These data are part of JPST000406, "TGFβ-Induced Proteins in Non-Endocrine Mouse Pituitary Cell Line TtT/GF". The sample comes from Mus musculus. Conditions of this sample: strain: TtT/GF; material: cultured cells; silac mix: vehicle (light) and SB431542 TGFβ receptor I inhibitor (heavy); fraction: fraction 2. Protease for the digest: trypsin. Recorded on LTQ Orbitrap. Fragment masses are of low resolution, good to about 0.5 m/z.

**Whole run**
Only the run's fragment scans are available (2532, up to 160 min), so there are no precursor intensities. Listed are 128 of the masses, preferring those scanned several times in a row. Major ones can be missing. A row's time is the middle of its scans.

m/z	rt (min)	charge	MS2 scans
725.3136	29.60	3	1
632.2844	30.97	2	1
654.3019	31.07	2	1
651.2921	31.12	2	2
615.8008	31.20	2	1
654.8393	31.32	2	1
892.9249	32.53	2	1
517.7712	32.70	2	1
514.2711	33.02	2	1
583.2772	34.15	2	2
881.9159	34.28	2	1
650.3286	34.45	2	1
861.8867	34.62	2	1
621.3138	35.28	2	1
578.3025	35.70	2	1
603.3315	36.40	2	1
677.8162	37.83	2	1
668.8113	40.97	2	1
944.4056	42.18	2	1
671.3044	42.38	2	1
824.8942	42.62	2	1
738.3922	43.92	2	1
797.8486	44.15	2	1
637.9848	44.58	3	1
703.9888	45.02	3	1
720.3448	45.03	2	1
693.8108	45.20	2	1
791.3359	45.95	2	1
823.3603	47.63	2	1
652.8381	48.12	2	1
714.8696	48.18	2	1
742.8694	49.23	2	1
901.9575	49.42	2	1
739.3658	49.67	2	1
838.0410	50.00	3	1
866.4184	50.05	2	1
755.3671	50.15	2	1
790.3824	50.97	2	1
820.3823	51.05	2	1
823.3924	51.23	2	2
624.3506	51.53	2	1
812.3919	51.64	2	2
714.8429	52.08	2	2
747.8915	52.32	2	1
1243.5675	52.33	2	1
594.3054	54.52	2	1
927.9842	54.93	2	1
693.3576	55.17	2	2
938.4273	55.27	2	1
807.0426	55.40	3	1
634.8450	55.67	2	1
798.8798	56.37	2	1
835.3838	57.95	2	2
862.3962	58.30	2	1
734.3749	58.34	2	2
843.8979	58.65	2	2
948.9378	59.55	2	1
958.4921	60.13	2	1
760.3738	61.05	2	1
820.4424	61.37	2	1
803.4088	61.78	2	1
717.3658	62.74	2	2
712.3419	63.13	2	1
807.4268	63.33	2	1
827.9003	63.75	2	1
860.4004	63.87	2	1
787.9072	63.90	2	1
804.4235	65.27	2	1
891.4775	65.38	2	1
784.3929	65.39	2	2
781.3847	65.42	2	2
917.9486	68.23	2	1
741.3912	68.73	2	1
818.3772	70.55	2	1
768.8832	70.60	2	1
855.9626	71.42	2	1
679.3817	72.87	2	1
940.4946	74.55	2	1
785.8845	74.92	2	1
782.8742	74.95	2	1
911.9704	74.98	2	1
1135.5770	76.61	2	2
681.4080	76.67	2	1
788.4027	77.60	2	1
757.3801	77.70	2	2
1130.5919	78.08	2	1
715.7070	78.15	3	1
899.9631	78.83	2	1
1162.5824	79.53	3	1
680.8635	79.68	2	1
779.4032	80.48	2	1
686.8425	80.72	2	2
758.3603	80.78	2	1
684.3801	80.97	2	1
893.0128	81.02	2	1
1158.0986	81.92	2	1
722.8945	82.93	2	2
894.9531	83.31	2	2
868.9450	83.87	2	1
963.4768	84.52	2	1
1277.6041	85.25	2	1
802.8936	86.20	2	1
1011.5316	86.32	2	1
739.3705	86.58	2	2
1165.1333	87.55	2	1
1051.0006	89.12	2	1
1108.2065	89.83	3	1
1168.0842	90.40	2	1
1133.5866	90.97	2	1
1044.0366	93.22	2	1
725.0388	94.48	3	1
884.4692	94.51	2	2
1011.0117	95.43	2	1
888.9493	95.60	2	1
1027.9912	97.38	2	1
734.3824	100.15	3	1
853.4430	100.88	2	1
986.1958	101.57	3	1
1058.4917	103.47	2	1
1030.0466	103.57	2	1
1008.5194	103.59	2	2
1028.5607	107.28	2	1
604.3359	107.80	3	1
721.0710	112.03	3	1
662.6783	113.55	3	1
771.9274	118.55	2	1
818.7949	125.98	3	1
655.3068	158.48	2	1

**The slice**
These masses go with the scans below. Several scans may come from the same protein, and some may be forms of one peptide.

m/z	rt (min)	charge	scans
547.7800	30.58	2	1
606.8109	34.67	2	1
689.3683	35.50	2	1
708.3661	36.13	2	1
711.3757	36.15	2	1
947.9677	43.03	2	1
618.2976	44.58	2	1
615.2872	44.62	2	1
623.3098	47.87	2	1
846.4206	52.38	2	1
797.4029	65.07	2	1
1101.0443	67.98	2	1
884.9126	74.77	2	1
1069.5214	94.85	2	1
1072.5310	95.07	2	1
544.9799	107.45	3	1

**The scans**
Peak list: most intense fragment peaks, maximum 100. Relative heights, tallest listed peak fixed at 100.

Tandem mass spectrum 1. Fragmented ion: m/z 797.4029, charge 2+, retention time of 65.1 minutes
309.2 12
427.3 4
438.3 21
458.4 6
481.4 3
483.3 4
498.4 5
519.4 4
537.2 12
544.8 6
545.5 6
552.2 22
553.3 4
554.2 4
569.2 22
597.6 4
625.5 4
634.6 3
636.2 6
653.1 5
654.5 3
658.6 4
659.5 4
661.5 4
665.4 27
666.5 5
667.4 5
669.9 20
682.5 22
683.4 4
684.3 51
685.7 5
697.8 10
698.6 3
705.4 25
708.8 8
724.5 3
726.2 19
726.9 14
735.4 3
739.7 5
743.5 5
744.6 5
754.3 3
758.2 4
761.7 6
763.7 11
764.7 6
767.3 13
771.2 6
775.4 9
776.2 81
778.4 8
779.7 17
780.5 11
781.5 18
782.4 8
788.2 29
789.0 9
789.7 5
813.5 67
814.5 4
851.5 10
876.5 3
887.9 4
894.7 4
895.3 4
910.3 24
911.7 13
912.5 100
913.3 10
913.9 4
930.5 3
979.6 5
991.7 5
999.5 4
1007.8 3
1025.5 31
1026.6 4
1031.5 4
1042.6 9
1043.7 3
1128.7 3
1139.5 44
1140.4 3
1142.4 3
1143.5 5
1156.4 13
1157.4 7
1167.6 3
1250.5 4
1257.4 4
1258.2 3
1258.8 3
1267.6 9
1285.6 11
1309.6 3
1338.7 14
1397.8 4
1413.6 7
Annotation:
309.2	y2 or b4-H2O
427.3	a5
438.3	y3 or b5-NH3
552.2	y4-NH3 or b6-NH3
569.2	y4 or b6
665.4	b7-NH3
666.5	b7-NH3 M+1
669.9	y11 2+
682.5	b7
683.4	b7 M+1
684.3	y5
705.4	y12 2+
781.5	b8
782.4	b8 M+1
813.5	y6
814.5	y6 M+1
912.5	y7
1025.5	y8
1026.6	y8 M+1
1139.5	y9
1140.4	y9 M+1
1267.6	y10
1285.6	b12
1338.7	y11
1413.6	b13
Leading candidate: ALAAQNIVEDMEQR(+6), 99%
Protein: UDP-N-acetylhexosamine pyrophosphorylase (Uap1, Q91YN5)

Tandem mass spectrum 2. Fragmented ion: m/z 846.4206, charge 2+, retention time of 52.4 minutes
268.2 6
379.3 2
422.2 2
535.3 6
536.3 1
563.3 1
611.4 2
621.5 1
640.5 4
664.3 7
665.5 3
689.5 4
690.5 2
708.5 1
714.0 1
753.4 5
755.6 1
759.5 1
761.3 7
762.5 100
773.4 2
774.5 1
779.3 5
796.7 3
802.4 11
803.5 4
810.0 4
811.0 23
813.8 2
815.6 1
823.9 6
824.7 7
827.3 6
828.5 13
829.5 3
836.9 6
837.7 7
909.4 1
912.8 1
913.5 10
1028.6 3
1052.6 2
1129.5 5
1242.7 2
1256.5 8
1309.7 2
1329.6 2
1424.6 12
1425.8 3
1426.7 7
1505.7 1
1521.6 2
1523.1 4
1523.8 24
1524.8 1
Annotation:
268.2	y2
422.2	a5
535.3	a6
563.3	b6
640.5	y6
664.3	b7
753.4	y7
761.3	b8-H2O
762.5	y14 2+
779.3	b8
802.4	y15-H2O 2+ or y15-NH3 2+
811.0	y15 2+
913.5	y8
1028.6	y9
1052.6	b10
1129.5	y10
1309.7	b13
1424.6	b14
1426.7	y13
1505.7	y14-H2O
1523.8	y14
1524.8	y14 M+1
Leading candidate: APPPSLTDC(cam)IGTVDSR(+6), 99%
Protein: Charged multivesicular body protein 5 (Chmp5, Q9D7S9)

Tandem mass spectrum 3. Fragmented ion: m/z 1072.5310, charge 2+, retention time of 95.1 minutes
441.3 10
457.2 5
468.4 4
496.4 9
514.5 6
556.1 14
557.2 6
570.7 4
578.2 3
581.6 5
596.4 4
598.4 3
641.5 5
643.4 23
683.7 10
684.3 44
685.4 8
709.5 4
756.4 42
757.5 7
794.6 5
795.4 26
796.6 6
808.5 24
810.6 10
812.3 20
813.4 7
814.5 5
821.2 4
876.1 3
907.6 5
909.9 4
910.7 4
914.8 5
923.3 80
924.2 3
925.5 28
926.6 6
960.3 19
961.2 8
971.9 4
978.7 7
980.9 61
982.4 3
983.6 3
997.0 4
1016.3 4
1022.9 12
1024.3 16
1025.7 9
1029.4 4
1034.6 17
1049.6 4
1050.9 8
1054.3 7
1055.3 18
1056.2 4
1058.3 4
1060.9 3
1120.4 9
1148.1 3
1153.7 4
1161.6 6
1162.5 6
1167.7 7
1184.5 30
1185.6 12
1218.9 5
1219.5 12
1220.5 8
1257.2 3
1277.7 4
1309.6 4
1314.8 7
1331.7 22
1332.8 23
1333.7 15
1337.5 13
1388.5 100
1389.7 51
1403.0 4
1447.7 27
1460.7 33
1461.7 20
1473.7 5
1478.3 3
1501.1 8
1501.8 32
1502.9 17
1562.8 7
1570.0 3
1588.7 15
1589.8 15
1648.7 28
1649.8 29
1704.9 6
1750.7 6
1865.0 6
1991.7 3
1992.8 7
Annotation:
441.3	y4
468.4	a5
496.4	b5
556.1	y5
557.2	y5 M+1
643.4	b6
684.3	y7
685.4	y7 M+1
756.4	b7
757.5	b7 M+1
795.4	b8-H2O
796.6	b8-H2O M+1
812.3	y8
923.3	y17 2+
925.5	y9
926.6	y9 M+1
960.3	b9
961.2	b9 M+1
980.9	y18 2+
1024.3	y10
1120.4	b10
1184.5	y11
1185.6	y11 M+1
1219.5	b11
1220.5	b11 M+1
1331.7	y12
1332.8	b12
1333.7	b12 M+1
1388.5	y13
1389.7	y13 M+1
1460.7	b13
1461.7	b13 M+1
1501.8	y14
1502.9	y14 M+1
1588.7	b15
1589.8	b15 M+1
1648.7	y15
1649.8	y15 M+1
Leading candidate: LADPVFIGFC(cam)VLQGADC(cam)GAK(+6), 99%
Protein: UDP-N-acetylhexosamine pyrophosphorylase-like protein 1 (Uap1l1, Q3TW96)

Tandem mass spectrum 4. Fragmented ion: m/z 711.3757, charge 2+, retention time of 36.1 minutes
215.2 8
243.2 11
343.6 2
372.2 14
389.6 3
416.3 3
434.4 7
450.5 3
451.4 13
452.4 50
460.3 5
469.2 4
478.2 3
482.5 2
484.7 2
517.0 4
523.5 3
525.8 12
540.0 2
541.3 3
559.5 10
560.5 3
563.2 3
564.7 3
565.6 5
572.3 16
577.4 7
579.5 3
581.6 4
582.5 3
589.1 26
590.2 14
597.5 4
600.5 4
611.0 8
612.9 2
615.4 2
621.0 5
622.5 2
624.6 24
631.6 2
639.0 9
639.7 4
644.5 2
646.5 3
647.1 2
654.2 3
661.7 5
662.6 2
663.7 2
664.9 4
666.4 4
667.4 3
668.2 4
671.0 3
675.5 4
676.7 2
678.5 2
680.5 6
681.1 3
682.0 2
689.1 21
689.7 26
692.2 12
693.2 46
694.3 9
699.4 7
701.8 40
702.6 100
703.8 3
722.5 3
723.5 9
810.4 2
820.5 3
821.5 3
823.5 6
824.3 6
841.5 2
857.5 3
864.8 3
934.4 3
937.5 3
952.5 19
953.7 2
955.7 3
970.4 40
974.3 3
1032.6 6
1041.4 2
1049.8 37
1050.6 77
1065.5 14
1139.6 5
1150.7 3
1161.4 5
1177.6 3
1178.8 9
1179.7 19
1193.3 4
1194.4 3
Annotation:
215.2	a2
243.2	b2
372.2	b3
451.4	b4-H2O
452.4	y4
469.2	b4
525.8	y10 2+
666.4	y6
699.4	b6
702.6	p-H2O 2+
723.5	y7
857.5	b8
952.5	b9-H2O
970.4	b9
1032.6	y10-H2O
1050.6	y10
1179.7	y11
Leading candidate: LEEPETGTIPTTK(+6), 99%
Protein: Isoform 4 of Cytospin-B (Specc1, Q5SXY1-3)

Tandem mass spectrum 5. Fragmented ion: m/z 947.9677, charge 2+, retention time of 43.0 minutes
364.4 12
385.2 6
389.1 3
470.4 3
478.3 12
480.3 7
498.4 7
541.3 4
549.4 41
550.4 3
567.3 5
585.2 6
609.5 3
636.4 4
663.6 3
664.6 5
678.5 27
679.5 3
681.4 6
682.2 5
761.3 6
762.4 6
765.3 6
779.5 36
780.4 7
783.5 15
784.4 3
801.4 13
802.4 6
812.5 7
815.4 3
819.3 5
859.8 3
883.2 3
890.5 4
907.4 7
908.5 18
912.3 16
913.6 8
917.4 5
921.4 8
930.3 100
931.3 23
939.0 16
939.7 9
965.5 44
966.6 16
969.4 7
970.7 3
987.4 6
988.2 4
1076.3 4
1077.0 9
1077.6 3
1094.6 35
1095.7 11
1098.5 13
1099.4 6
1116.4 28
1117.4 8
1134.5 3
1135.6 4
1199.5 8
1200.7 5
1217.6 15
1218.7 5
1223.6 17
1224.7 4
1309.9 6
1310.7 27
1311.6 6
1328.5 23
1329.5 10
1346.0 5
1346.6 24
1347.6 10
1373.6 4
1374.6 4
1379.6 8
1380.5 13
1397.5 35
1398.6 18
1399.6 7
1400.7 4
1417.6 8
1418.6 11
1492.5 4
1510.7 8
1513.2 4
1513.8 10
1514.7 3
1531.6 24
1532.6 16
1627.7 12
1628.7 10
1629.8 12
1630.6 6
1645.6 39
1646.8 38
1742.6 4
Annotation:
364.4	y3
385.2	b4
470.4	a5
478.3	y4
480.3	b5-H2O
498.4	b5
549.4	y5
550.4	y5 M+1
567.3	b6-H2O
585.2	b6
678.5	y6
679.5	y6 M+1
762.4	y7-NH3
779.5	y7
780.4	y7 M+1
783.5	b8-H2O
784.4	b8-H2O M+1
801.4	b8
802.4	b8 M+1
812.5	y15 2+
890.5	y8-H2O
908.5	y8
930.3	b9
931.3	b9 M+1
939.0	p-H2O 2+
965.5	y9
966.6	y9 M+1
987.4	b10
988.2	b10 M+1
1077.6	y10-NH3
1094.6	y10
1095.7	y10 M+1
1098.5	b11-H2O
1099.4	b11-H2O M+1
1116.4	b11
1117.4	b11 M+1
1199.5	b12-H2O
1200.7	b12-H2O M+1
1217.6	b12
1218.7	b12 M+1
1223.6	y11
1224.7	y11 M+1
1310.7	y12
1311.6	y12 M+1
1328.5	b13-H2O
1329.5	b13-H2O M+1
1346.6	b13
1347.6	b13 M+1
1379.6	y13-H2O
1380.5	y13-NH3
1397.5	y13
1398.6	y13 M+1
1417.6	b14
1510.7	y14
1513.8	b15-H2O
1531.6	b15
1532.6	b15 M+1
1627.7	b16-H2O
1628.7	b16-H2O M+1
1645.6	b16
1646.8	b16 M+1
Leading candidate: GTILISSEEGETEANNPK(+6), 99%
Protein: SUMO-activating enzyme subunit 2 (Uba2, Q9Z1F9)

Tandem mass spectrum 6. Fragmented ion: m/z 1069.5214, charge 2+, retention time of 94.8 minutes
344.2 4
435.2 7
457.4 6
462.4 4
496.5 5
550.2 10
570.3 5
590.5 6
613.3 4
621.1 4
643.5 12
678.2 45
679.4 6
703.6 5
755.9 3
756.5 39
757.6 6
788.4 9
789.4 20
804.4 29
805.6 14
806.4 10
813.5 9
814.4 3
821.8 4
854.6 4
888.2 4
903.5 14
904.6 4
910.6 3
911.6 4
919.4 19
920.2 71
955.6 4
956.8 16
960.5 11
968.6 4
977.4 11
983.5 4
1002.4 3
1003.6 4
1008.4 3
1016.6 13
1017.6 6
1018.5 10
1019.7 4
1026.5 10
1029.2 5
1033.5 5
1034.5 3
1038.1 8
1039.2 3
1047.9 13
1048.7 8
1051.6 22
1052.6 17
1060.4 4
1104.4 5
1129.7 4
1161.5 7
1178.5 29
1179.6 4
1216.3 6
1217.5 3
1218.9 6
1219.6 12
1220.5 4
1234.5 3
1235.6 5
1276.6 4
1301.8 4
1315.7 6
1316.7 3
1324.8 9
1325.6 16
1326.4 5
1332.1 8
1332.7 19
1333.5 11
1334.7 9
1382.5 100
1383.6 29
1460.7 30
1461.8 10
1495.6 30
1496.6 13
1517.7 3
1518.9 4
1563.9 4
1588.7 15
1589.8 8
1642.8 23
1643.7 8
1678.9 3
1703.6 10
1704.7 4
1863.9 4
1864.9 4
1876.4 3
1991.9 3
Relative to scan 3, this peptide measures about 6.02 Da lighter. The peaks in common include that scan's b6, b7, b9, b11, b12, b13 and b15. Moved by the same mass: that scan's y4 to 435.2, y5 to 550.2, y7 to 678.2, y8 to 806.4, y9 to 919.4.
Annotation:
435.2	y4
550.2	y5
621.1	y6
643.5	b6
678.2	y7
679.4	y7 M+1
756.5	b7
757.6	b7 M+1
788.4	y8-H2O
806.4	y8
813.5	b8
814.4	b8 M+1
821.8	y15 2+
919.4	y9
920.2	y17 2+
960.5	b9
977.4	y18 2+
1018.5	y10
1019.7	y10 M+1
1161.5	y11-NH3
1178.5	y11
1179.6	y11 M+1
1219.6	b11
1220.5	b11 M+1
1315.7	b12-NH3
1316.7	b12-NH3 M+1
1325.6	y12
1326.4	y12 M+1
1332.7	b12
1382.5	y13
1383.6	y13 M+1
1460.7	b13
1461.8	b13 M+1
1495.6	y14
1496.6	y14 M+1
1517.7	b14
1588.7	b15
1589.8	b15 M+1
1642.8	y15
1643.7	y15 M+1
1863.9	b17
1864.9	b17 M+1
1991.9	b19
Leading candidate: LADPVFIGFC(cam)VLQGADC(cam)GAK, 99%
Protein: UDP-N-acetylhexosamine pyrophosphorylase-like protein 1 (Uap1l1, Q3TW96)

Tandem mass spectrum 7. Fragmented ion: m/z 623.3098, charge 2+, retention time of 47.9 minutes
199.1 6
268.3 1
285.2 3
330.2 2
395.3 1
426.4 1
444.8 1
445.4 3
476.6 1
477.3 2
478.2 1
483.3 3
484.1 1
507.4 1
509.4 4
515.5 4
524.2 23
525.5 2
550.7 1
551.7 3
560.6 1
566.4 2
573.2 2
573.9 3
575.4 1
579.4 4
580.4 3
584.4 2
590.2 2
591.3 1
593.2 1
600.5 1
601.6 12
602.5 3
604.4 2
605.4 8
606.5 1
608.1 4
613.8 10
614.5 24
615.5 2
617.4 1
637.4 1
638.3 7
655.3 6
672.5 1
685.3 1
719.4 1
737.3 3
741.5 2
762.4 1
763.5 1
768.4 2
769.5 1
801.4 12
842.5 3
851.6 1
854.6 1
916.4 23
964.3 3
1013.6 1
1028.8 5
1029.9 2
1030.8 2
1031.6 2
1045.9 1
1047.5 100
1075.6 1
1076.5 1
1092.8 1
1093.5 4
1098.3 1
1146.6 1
Annotation:
199.1	b2
509.4	y4
524.2	y8 2+
573.9	y9 2+
590.2	b5-H2O
614.5	p-H2O 2+
638.3	y5
737.3	b6
801.4	y6
916.4	y7
964.3	b8
1047.5	y8
1093.5	b9
Leading candidate: VVMDYENLEK(+6), 99%
Protein: Purine nucleoside phosphorylase (Pnp, P23492)

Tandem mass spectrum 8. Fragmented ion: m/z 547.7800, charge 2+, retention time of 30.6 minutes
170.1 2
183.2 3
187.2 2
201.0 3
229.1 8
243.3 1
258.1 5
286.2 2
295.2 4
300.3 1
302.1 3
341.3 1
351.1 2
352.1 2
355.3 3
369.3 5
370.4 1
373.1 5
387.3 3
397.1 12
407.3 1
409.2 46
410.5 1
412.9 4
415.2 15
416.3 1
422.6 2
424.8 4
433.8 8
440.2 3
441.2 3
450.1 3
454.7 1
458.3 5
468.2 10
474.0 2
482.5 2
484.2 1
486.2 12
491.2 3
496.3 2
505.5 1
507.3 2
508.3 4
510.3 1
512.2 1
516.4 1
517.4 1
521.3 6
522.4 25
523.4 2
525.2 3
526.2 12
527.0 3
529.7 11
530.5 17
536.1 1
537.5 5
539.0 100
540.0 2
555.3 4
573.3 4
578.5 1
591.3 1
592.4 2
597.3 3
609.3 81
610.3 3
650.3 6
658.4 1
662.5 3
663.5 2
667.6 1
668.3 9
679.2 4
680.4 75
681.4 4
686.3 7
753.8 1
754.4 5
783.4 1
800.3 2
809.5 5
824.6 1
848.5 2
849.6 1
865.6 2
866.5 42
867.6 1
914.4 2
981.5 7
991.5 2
Annotation:
229.1	b2
258.1	a3
286.2	b3
295.2	y2
387.3	a4
397.1	b4-H2O
409.2	y3
415.2	b4
416.3	b4 M+1
433.8	y8 2+
458.3	a5
468.2	b5-H2O
486.2	b5
522.4	y4
523.4	y4 M+1
539.0	p-H2O 2+
555.3	b6-H2O
573.3	b6
609.3	y5
610.3	y5 M+1
662.5	y6-H2O
663.5	y6-H2O M+1
668.3	b7-H2O
680.4	y6
681.4	y6 M+1
686.3	b7
800.3	b8
809.5	y7
866.5	y8
867.6	y8 M+1
914.4	b9
981.5	y9
Leading candidate: LDGEASINNR(+6), 99%
Protein: Activator of 90 kDa heat shock protein ATPase homolog 1 (Ahsa1, Q8BK64)

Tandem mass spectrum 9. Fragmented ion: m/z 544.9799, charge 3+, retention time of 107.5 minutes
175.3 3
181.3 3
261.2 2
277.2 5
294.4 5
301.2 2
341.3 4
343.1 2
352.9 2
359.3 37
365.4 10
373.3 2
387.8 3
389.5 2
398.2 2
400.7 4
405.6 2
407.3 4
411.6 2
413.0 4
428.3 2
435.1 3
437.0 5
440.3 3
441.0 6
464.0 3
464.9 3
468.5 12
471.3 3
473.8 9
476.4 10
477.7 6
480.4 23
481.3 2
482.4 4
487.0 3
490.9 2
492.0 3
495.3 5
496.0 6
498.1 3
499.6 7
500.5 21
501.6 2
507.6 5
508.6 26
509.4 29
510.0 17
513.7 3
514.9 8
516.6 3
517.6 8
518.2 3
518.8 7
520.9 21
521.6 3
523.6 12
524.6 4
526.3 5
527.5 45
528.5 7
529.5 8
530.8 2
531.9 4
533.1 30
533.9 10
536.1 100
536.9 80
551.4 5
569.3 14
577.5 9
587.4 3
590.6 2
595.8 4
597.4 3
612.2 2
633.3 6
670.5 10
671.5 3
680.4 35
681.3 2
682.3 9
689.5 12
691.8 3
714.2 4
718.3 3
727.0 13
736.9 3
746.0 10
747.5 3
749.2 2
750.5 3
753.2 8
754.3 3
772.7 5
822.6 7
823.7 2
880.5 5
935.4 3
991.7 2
Annotation:
181.3	y1
294.4	y2
365.4	y3
440.3	b5
468.5	b10-H2O 2+
476.4	y9 2+
480.4	y4
481.3	y4 M+1
533.1	y10 2+ or b11-H2O 2+
569.3	b6
577.5	b12 2+
670.5	b14 2+
680.4	y6
681.3	y6 M+1
682.3	b7
689.5	y13 2+
727.0	b15 2+
746.0	y14 2+
753.2	b8
754.3	b8 M+1
880.5	y8
Leading candidate: AALLAELASLEADALR(+6), 99%
Protein: UDP-N-acetylhexosamine pyrophosphorylase-like protein 1 (Uap1l1, Q3TW96)

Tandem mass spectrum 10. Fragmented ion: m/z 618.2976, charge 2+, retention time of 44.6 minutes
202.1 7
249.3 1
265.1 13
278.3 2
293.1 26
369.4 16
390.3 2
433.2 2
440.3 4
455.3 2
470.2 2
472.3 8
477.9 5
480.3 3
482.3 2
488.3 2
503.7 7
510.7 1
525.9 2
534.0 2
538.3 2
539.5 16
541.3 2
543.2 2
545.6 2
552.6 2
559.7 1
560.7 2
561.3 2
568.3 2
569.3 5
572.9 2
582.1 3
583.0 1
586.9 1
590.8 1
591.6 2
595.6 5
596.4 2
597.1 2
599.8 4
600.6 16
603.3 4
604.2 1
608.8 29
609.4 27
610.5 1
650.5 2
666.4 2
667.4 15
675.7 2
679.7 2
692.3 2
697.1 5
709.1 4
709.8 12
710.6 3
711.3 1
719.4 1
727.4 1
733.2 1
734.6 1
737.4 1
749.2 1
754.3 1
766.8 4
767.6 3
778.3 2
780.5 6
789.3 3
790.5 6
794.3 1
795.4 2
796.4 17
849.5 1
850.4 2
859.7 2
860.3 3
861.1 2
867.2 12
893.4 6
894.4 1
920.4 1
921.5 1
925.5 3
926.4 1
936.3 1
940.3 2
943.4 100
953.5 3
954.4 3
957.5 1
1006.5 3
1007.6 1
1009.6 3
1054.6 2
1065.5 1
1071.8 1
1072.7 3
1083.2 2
Annotation:
265.1	a2
293.1	b2
369.4	y3
440.3	b3
472.3	y8 2+
539.5	y5
569.3	b4
609.4	p-H2O 2+
667.4	y6
796.4	y7
925.5	y8-H2O
926.4	y8-H2O M+1
943.4	y8
954.4	b8
Leading candidate: YEFEQGLSEK(+6), 99%
Protein: MICOS complex subunit Mic60 (Immt, Q8CAQ8)

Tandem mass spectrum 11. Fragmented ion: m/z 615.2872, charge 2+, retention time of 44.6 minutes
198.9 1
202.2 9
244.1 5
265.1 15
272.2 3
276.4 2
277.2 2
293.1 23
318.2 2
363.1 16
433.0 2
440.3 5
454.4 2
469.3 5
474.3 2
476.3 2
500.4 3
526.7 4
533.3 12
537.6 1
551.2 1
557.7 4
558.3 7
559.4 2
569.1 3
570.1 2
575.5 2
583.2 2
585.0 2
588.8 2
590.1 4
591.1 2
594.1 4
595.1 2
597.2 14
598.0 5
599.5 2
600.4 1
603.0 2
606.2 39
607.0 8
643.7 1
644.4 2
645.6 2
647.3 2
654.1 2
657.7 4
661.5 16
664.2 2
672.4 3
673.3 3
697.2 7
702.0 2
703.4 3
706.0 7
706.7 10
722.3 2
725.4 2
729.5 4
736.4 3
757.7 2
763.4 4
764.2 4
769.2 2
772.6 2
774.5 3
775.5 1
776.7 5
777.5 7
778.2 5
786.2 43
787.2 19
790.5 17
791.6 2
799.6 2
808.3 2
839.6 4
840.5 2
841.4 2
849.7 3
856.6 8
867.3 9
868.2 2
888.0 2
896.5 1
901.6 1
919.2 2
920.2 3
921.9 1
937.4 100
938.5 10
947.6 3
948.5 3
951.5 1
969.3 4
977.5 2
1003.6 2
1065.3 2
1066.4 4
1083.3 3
Against scan 10, this peptide measures about 6.02 Da lighter. Recurring here: that scan's b2, b3 and b4. Moved by the same mass: that scan's y3 to 363.1, y5 to 533.3, y6 to 661.5, y7 to 790.5, y8 to 937.4.
Annotation:
265.1	a2
293.1	b2
363.1	y3
440.3	b3
533.3	y5
569.1	b4
606.2	p-H2O 2+
661.5	y6
697.2	b5
790.5	y7
791.6	y7 M+1
867.3	b7
868.2	b7 M+1
937.4	y8
938.5	y8 M+1
Leading candidate: YEFEQGLSEK, 99%
Protein: MICOS complex subunit Mic60 (Immt, Q8CAQ8)

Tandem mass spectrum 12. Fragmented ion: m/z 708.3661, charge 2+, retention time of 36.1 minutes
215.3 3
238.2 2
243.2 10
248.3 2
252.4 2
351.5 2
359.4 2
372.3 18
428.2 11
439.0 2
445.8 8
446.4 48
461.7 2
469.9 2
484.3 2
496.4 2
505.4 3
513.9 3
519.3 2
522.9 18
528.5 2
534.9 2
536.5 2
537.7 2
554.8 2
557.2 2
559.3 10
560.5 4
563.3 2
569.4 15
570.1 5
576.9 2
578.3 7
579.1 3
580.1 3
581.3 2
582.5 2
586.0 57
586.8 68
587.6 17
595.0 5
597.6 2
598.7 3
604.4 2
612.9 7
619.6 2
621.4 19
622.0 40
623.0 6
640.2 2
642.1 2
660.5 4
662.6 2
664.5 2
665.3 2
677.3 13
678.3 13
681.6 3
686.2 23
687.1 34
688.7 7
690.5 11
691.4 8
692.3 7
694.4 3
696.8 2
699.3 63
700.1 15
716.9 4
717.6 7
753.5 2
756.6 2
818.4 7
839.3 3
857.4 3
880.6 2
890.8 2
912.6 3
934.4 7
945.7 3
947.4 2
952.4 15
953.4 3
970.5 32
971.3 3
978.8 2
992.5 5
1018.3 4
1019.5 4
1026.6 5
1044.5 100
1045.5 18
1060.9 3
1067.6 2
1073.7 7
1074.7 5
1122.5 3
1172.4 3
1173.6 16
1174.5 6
Compared with scan 4, the neutral mass is about 6.02 Da lighter. Shared peaks include that scan's b2, b3, b8 and b9. Moved by the same mass, divided by the ion's charge: that scan's y4 to 446.4, y10 to 1044.5, y10 2+ to 522.9, y11 to 1173.6.
Annotation:
243.2	b2
372.3	b3
428.2	y4-H2O
446.4	y4
522.9	y10 2+
559.3	y5
560.5	y5 M+1
818.4	y8
839.3	b8-H2O
857.4	b8
952.4	b9-H2O
953.4	b9-H2O M+1
970.5	b9
1026.6	y10-H2O
1044.5	y10
1045.5	y10 M+1
1173.6	y11
1174.5	y11 M+1
Leading candidate: LEEPETGTIPTTK, 99%
Protein: Isoform 4 of Cytospin-B (Specc1, Q5SXY1-3)

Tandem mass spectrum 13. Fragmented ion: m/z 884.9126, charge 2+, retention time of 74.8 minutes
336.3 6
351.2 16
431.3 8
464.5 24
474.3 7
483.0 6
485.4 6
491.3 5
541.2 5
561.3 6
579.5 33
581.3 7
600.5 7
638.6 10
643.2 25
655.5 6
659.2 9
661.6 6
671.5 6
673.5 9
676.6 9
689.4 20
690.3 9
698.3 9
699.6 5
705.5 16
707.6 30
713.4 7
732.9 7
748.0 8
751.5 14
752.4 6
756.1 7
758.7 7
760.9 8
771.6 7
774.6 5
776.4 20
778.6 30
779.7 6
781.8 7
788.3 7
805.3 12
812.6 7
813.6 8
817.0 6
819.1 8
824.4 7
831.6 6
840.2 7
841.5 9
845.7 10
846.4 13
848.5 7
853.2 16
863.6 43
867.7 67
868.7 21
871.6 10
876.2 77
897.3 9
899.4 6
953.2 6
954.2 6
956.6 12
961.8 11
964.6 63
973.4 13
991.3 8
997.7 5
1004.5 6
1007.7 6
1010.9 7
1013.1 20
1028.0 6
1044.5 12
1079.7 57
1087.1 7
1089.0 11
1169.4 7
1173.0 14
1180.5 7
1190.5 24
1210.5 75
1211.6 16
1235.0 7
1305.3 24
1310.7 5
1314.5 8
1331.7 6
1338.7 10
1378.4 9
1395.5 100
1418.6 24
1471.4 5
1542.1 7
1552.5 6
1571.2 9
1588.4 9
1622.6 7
Annotation:
351.2	y3
431.3	b5
464.5	y4
483.0	y8 2+
541.2	b6-H2O
561.3	y5-H2O
579.5	y5
689.4	y6-H2O or y12-H2O 2+
698.3	y12 2+
707.6	y6
748.0	y13 2+
776.4	y14 2+
778.6	y7
779.7	y7 M+1
788.3	b8-NH3
805.3	b8
876.2	p-H2O 2+
964.6	y8
973.4	b9-H2O
991.3	b9
1044.5	b10-H2O
1079.7	y9
1190.5	b11
1210.5	y10
1211.6	y10 M+1
1305.3	b12
1338.7	y11
1395.5	y12
1418.6	b13
Leading candidate: GC(cam)GVGQMDWAQDLGLR(+6), 99%
Protein: 182 kDa tankyrase-1-binding protein (Tnks1bp1, P58871)

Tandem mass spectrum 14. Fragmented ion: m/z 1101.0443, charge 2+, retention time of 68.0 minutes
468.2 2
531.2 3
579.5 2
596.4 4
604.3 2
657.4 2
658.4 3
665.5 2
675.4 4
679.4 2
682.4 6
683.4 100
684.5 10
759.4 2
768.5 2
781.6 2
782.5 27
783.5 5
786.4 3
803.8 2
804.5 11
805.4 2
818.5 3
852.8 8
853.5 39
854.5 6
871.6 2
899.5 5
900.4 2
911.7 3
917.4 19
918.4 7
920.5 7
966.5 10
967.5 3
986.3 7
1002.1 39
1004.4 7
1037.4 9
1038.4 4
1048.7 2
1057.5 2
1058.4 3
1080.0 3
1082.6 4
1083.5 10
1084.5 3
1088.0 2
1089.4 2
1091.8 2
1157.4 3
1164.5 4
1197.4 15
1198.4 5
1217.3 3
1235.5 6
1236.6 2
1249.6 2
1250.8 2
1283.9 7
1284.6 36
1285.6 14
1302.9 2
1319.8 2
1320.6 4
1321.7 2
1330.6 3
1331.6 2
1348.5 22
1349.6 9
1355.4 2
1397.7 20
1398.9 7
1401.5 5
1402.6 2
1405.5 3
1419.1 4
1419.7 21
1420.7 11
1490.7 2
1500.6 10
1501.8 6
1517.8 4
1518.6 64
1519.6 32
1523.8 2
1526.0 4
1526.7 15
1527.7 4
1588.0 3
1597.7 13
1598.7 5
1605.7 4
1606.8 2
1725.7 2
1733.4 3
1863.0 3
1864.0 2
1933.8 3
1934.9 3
Annotation:
468.2	y4
596.4	y5
604.3	b7
675.4	b8
683.4	y6
684.5	y6 M+1
782.5	y7
783.5	y7 M+1
786.4	b9-H2O
804.5	b9
805.4	b9 M+1
853.5	y8
854.5	y8 M+1
899.5	b10-H2O
900.4	b10-H2O M+1
917.4	b10
918.4	b10 M+1
920.5	y19 2+
966.5	y9
967.5	y9 M+1
986.3	b11-H2O
1002.1	y20 2+
1004.4	b11
1037.4	y10
1038.4	y10 M+1
1164.5	b12
1197.4	y11
1198.4	y11 M+1
1235.5	b13
1236.6	b13 M+1
1284.6	y12
1285.6	y12 M+1
1320.6	a14
1330.6	b14-H2O
1331.6	b14-H2O M+1
1348.5	b14
1349.6	b14 M+1
1397.7	y13
1401.5	b15-H2O
1402.6	b15-H2O M+1
1419.7	b15
1420.7	b15 M+1
1500.6	b16-H2O
1501.8	b16-H2O M+1
1518.6	b16
1519.6	b16 M+1
1526.7	y14
1527.7	y14 M+1
1597.7	y15
1598.7	y15 M+1
1605.7	b17
1606.8	b17 M+1
1863.0	b19
1864.0	b19 M+1
1933.8	b20
1934.9	b20 M+1
Leading candidate: VVYGGGAAEISC(cam)ALAVSQEADK(+6), 99%
Protein: T-complex protein 1 subunit epsilon (Cct5, P80316)

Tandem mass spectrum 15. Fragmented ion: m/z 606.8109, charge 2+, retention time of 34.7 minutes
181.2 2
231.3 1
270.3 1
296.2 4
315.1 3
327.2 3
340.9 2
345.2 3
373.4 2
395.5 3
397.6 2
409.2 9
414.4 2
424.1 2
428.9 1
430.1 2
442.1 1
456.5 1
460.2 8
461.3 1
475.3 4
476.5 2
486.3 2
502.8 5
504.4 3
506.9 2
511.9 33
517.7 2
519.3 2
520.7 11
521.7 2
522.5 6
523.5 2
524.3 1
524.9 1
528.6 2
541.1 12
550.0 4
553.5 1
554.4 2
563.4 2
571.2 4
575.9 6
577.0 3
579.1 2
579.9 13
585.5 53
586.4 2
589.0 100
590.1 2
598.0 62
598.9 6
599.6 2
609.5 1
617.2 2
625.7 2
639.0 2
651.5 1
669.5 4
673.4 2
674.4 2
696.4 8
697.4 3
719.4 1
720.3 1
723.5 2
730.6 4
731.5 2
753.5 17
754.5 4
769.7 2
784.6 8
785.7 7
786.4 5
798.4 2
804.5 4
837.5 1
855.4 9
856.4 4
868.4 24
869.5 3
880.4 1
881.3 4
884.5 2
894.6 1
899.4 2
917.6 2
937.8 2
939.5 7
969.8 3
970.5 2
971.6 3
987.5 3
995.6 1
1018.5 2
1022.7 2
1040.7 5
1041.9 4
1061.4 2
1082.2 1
Annotation:
296.2	y2
327.2	b4-H2O
345.2	b4
409.2	y3
460.2	b5
461.3	b5 M+1
504.4	y4-H2O
511.9	y10-H2O 2+
520.7	y10 2+
598.0	p-H2O 2+
696.4	y6
697.4	y6 M+1
753.5	y7
754.5	y7 M+1
786.4	b9-H2O
868.4	y8
869.5	y8 M+1
899.4	b10-H2O
939.5	y9
1040.7	y10
Leading candidate: ATTADGSSILDR(+6), 99%
Protein: COP9 signalosome complex subunit 4 (Cops4, O88544)

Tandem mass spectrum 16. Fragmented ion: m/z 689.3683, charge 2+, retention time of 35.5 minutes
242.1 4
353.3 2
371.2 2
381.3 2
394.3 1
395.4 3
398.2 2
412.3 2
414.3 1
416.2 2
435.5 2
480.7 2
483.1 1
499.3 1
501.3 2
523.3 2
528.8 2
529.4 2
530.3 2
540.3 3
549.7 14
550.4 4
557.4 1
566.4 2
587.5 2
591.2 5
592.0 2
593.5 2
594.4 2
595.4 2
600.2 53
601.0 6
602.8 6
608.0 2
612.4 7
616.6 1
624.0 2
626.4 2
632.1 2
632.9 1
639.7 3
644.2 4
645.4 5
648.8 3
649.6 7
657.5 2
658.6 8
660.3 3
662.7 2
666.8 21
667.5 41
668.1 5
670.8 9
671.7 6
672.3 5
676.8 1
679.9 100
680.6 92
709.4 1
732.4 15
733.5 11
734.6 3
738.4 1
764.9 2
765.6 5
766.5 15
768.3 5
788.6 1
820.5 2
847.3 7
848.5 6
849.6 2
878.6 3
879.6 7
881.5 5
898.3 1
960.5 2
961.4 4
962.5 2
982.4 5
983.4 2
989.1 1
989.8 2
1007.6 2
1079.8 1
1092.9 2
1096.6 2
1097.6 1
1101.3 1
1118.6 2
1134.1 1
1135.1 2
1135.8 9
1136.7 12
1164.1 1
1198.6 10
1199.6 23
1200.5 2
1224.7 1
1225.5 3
Annotation:
242.1	b2
612.4	b5
679.9	p-H2O 2+
766.5	y7
879.6	y8
881.5	b8-NH3
1007.6	y9
1118.6	y10-H2O
1136.7	y10
Leading candidate: LQEQLGNDVVEK(+6), 99%
Protein: Phosphomannomutase 2 (Pmm2, Q9Z2M7)

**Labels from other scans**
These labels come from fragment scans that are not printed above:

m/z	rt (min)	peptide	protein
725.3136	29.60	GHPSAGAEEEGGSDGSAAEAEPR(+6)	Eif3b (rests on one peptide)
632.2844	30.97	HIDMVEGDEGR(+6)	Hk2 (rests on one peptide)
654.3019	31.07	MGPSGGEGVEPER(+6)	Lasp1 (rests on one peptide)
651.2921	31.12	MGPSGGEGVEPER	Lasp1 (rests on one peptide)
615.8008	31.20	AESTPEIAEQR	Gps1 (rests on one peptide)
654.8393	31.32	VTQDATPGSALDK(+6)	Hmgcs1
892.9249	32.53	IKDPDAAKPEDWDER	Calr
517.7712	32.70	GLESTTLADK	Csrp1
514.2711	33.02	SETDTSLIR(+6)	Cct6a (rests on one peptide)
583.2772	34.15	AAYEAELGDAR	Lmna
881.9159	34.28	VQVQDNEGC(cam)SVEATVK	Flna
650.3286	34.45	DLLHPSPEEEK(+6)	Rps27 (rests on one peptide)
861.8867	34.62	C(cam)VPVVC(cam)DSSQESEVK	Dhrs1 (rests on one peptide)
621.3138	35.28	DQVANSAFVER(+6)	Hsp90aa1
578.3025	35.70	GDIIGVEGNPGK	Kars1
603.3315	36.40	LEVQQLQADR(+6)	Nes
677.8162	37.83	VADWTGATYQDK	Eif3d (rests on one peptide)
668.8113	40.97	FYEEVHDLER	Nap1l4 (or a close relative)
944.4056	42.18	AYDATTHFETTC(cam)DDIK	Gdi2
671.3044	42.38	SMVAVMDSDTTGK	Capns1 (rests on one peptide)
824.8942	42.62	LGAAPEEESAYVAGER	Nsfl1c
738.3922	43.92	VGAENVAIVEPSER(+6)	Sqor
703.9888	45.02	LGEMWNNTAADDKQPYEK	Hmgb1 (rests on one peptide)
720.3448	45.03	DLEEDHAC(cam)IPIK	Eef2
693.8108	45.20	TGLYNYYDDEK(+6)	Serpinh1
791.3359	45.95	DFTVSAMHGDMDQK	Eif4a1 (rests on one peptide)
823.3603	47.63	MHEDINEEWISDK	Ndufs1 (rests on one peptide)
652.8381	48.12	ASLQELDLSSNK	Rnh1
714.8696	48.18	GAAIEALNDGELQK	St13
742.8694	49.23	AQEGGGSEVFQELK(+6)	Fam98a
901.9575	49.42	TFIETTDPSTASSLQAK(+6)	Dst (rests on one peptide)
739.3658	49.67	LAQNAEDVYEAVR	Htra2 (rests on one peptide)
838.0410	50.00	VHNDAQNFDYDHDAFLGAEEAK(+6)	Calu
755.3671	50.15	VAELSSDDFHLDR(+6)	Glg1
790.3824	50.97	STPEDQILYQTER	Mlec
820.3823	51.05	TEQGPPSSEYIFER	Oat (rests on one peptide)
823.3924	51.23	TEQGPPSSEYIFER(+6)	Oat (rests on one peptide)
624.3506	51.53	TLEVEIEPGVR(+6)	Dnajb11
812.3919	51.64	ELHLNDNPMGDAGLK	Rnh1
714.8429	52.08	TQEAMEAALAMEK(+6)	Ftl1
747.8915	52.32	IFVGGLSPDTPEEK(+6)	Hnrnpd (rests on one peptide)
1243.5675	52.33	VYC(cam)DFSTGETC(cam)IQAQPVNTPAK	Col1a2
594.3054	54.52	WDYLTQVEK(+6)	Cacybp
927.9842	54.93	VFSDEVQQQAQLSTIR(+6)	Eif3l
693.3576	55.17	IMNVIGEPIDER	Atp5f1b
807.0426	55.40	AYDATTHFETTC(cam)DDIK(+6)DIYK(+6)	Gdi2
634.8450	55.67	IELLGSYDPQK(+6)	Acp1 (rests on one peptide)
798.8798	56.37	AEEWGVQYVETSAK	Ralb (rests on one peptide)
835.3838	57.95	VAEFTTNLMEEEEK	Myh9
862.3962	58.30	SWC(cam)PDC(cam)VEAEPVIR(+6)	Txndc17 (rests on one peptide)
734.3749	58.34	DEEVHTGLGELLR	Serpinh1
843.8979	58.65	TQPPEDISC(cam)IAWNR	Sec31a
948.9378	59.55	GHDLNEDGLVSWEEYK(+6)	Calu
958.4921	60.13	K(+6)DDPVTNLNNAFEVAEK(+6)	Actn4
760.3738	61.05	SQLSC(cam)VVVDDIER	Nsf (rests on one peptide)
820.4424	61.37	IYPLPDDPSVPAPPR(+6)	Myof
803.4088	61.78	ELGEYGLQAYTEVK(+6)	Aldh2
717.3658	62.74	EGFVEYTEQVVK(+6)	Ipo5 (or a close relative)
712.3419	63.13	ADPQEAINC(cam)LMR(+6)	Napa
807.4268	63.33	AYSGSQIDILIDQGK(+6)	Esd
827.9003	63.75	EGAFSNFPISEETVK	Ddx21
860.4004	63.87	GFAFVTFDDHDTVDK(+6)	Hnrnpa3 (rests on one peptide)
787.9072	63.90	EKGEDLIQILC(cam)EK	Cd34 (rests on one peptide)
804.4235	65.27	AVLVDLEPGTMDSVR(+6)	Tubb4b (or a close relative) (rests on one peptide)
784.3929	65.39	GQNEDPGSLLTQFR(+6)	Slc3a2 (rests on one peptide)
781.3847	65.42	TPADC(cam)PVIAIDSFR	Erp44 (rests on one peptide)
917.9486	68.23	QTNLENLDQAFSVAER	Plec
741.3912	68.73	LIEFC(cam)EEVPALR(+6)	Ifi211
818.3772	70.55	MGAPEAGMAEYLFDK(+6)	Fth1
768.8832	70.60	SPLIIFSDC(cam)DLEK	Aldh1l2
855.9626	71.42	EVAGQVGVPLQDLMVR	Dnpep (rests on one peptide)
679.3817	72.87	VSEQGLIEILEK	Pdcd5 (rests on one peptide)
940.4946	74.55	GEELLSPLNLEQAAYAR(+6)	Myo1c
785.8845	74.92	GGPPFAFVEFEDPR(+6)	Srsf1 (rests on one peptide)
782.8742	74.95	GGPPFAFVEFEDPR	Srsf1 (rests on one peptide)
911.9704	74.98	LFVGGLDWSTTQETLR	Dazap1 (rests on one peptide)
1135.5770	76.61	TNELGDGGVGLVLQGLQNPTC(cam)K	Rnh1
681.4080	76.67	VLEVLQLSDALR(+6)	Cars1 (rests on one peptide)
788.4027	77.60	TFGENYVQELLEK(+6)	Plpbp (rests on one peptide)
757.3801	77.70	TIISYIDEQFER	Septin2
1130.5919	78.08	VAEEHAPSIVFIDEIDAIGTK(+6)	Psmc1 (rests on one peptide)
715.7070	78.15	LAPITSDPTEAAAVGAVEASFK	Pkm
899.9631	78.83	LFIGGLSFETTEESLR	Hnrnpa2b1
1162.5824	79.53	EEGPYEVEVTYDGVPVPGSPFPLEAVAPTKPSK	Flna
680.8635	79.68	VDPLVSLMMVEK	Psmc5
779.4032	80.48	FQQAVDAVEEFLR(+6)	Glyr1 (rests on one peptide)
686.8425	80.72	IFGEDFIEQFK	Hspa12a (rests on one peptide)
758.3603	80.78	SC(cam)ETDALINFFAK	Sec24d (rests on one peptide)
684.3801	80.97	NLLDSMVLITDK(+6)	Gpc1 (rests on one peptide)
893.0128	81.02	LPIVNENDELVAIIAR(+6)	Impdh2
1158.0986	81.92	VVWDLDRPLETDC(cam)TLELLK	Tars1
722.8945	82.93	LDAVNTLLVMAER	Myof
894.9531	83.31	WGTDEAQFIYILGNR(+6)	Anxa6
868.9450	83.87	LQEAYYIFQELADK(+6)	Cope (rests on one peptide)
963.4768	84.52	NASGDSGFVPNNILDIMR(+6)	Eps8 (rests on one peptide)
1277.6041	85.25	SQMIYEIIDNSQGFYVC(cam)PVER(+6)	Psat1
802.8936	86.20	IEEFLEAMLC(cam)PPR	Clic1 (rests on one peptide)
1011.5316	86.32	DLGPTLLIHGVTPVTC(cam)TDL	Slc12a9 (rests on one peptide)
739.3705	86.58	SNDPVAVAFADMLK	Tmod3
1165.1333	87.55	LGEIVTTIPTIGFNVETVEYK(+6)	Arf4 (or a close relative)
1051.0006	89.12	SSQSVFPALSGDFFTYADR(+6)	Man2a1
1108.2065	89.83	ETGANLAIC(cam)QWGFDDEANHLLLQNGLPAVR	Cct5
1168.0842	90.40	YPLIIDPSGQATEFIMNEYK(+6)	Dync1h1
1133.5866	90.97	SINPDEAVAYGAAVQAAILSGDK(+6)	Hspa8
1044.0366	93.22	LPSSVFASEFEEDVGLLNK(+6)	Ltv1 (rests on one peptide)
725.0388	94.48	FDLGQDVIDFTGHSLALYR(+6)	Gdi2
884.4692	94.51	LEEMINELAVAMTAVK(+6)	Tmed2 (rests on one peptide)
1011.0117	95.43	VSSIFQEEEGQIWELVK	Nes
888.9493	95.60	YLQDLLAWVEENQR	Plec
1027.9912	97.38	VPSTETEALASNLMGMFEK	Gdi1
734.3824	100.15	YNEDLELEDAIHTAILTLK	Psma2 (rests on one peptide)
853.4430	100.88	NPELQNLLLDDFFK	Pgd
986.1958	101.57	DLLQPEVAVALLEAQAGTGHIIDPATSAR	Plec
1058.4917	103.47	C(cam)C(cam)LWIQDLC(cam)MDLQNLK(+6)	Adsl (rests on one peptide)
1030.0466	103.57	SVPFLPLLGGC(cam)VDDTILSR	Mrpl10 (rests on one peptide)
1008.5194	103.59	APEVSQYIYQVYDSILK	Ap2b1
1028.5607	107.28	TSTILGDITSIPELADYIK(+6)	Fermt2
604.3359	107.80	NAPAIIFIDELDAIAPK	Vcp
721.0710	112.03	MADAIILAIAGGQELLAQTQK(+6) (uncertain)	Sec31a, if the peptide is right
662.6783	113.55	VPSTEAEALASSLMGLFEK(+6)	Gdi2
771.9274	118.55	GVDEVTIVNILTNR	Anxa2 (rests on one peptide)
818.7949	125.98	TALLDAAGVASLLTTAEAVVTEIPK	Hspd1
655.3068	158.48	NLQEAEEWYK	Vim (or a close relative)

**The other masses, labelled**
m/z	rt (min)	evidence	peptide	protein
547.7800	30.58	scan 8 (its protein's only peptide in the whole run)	LDGEASINNR(+6)	Ahsa1 (rests on one peptide)
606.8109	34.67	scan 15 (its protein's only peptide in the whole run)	ATTADGSSILDR(+6)	Cops4 (rests on one peptide)
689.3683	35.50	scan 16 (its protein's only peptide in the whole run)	LQEQLGNDVVEK(+6)	Pmm2 (rests on one peptide)
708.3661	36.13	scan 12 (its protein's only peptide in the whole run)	LEEPETGTIPTTK	Specc1 (rests on one peptide)
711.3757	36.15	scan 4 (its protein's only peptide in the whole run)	LEEPETGTIPTTK(+6)	Specc1 (rests on one peptide)
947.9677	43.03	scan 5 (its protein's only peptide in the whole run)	GTILISSEEGETEANNPK(+6)	Uba2 (rests on one peptide)
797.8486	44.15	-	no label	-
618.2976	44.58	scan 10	YEFEQGLSEK(+6)	Immt
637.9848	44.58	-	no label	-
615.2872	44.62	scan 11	YEFEQGLSEK	Immt
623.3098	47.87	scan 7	VVMDYENLEK(+6)	Pnp
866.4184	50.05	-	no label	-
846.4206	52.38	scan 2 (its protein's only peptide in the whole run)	APPPSLTDC(cam)IGTVDSR(+6)	Chmp5 (rests on one peptide)
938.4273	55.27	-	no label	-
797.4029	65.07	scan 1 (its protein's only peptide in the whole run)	ALAAQNIVEDMEQR(+6)	Uap1 (rests on one peptide)
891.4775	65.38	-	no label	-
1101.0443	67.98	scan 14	VVYGGGAAEISC(cam)ALAVSQEADK(+6)	Cct5
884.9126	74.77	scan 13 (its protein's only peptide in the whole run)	GC(cam)GVGQMDWAQDLGLR(+6)	Tnks1bp1 (rests on one peptide)
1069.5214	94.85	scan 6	LADPVFIGFC(cam)VLQGADC(cam)GAK	Uap1l1
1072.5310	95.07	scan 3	LADPVFIGFC(cam)VLQGADC(cam)GAK(+6)	Uap1l1
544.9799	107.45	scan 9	AALLAELASLEADALR(+6)	Uap1l1

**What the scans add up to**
- Scans 3, 6 and 9: 2 peptides of UDP-N-acetylhexosamine pyrophosphorylase-like protein 1 (Uap1l1, Q3TW96). These scans cover residues 32-47 and 262-281 of its 507 residues.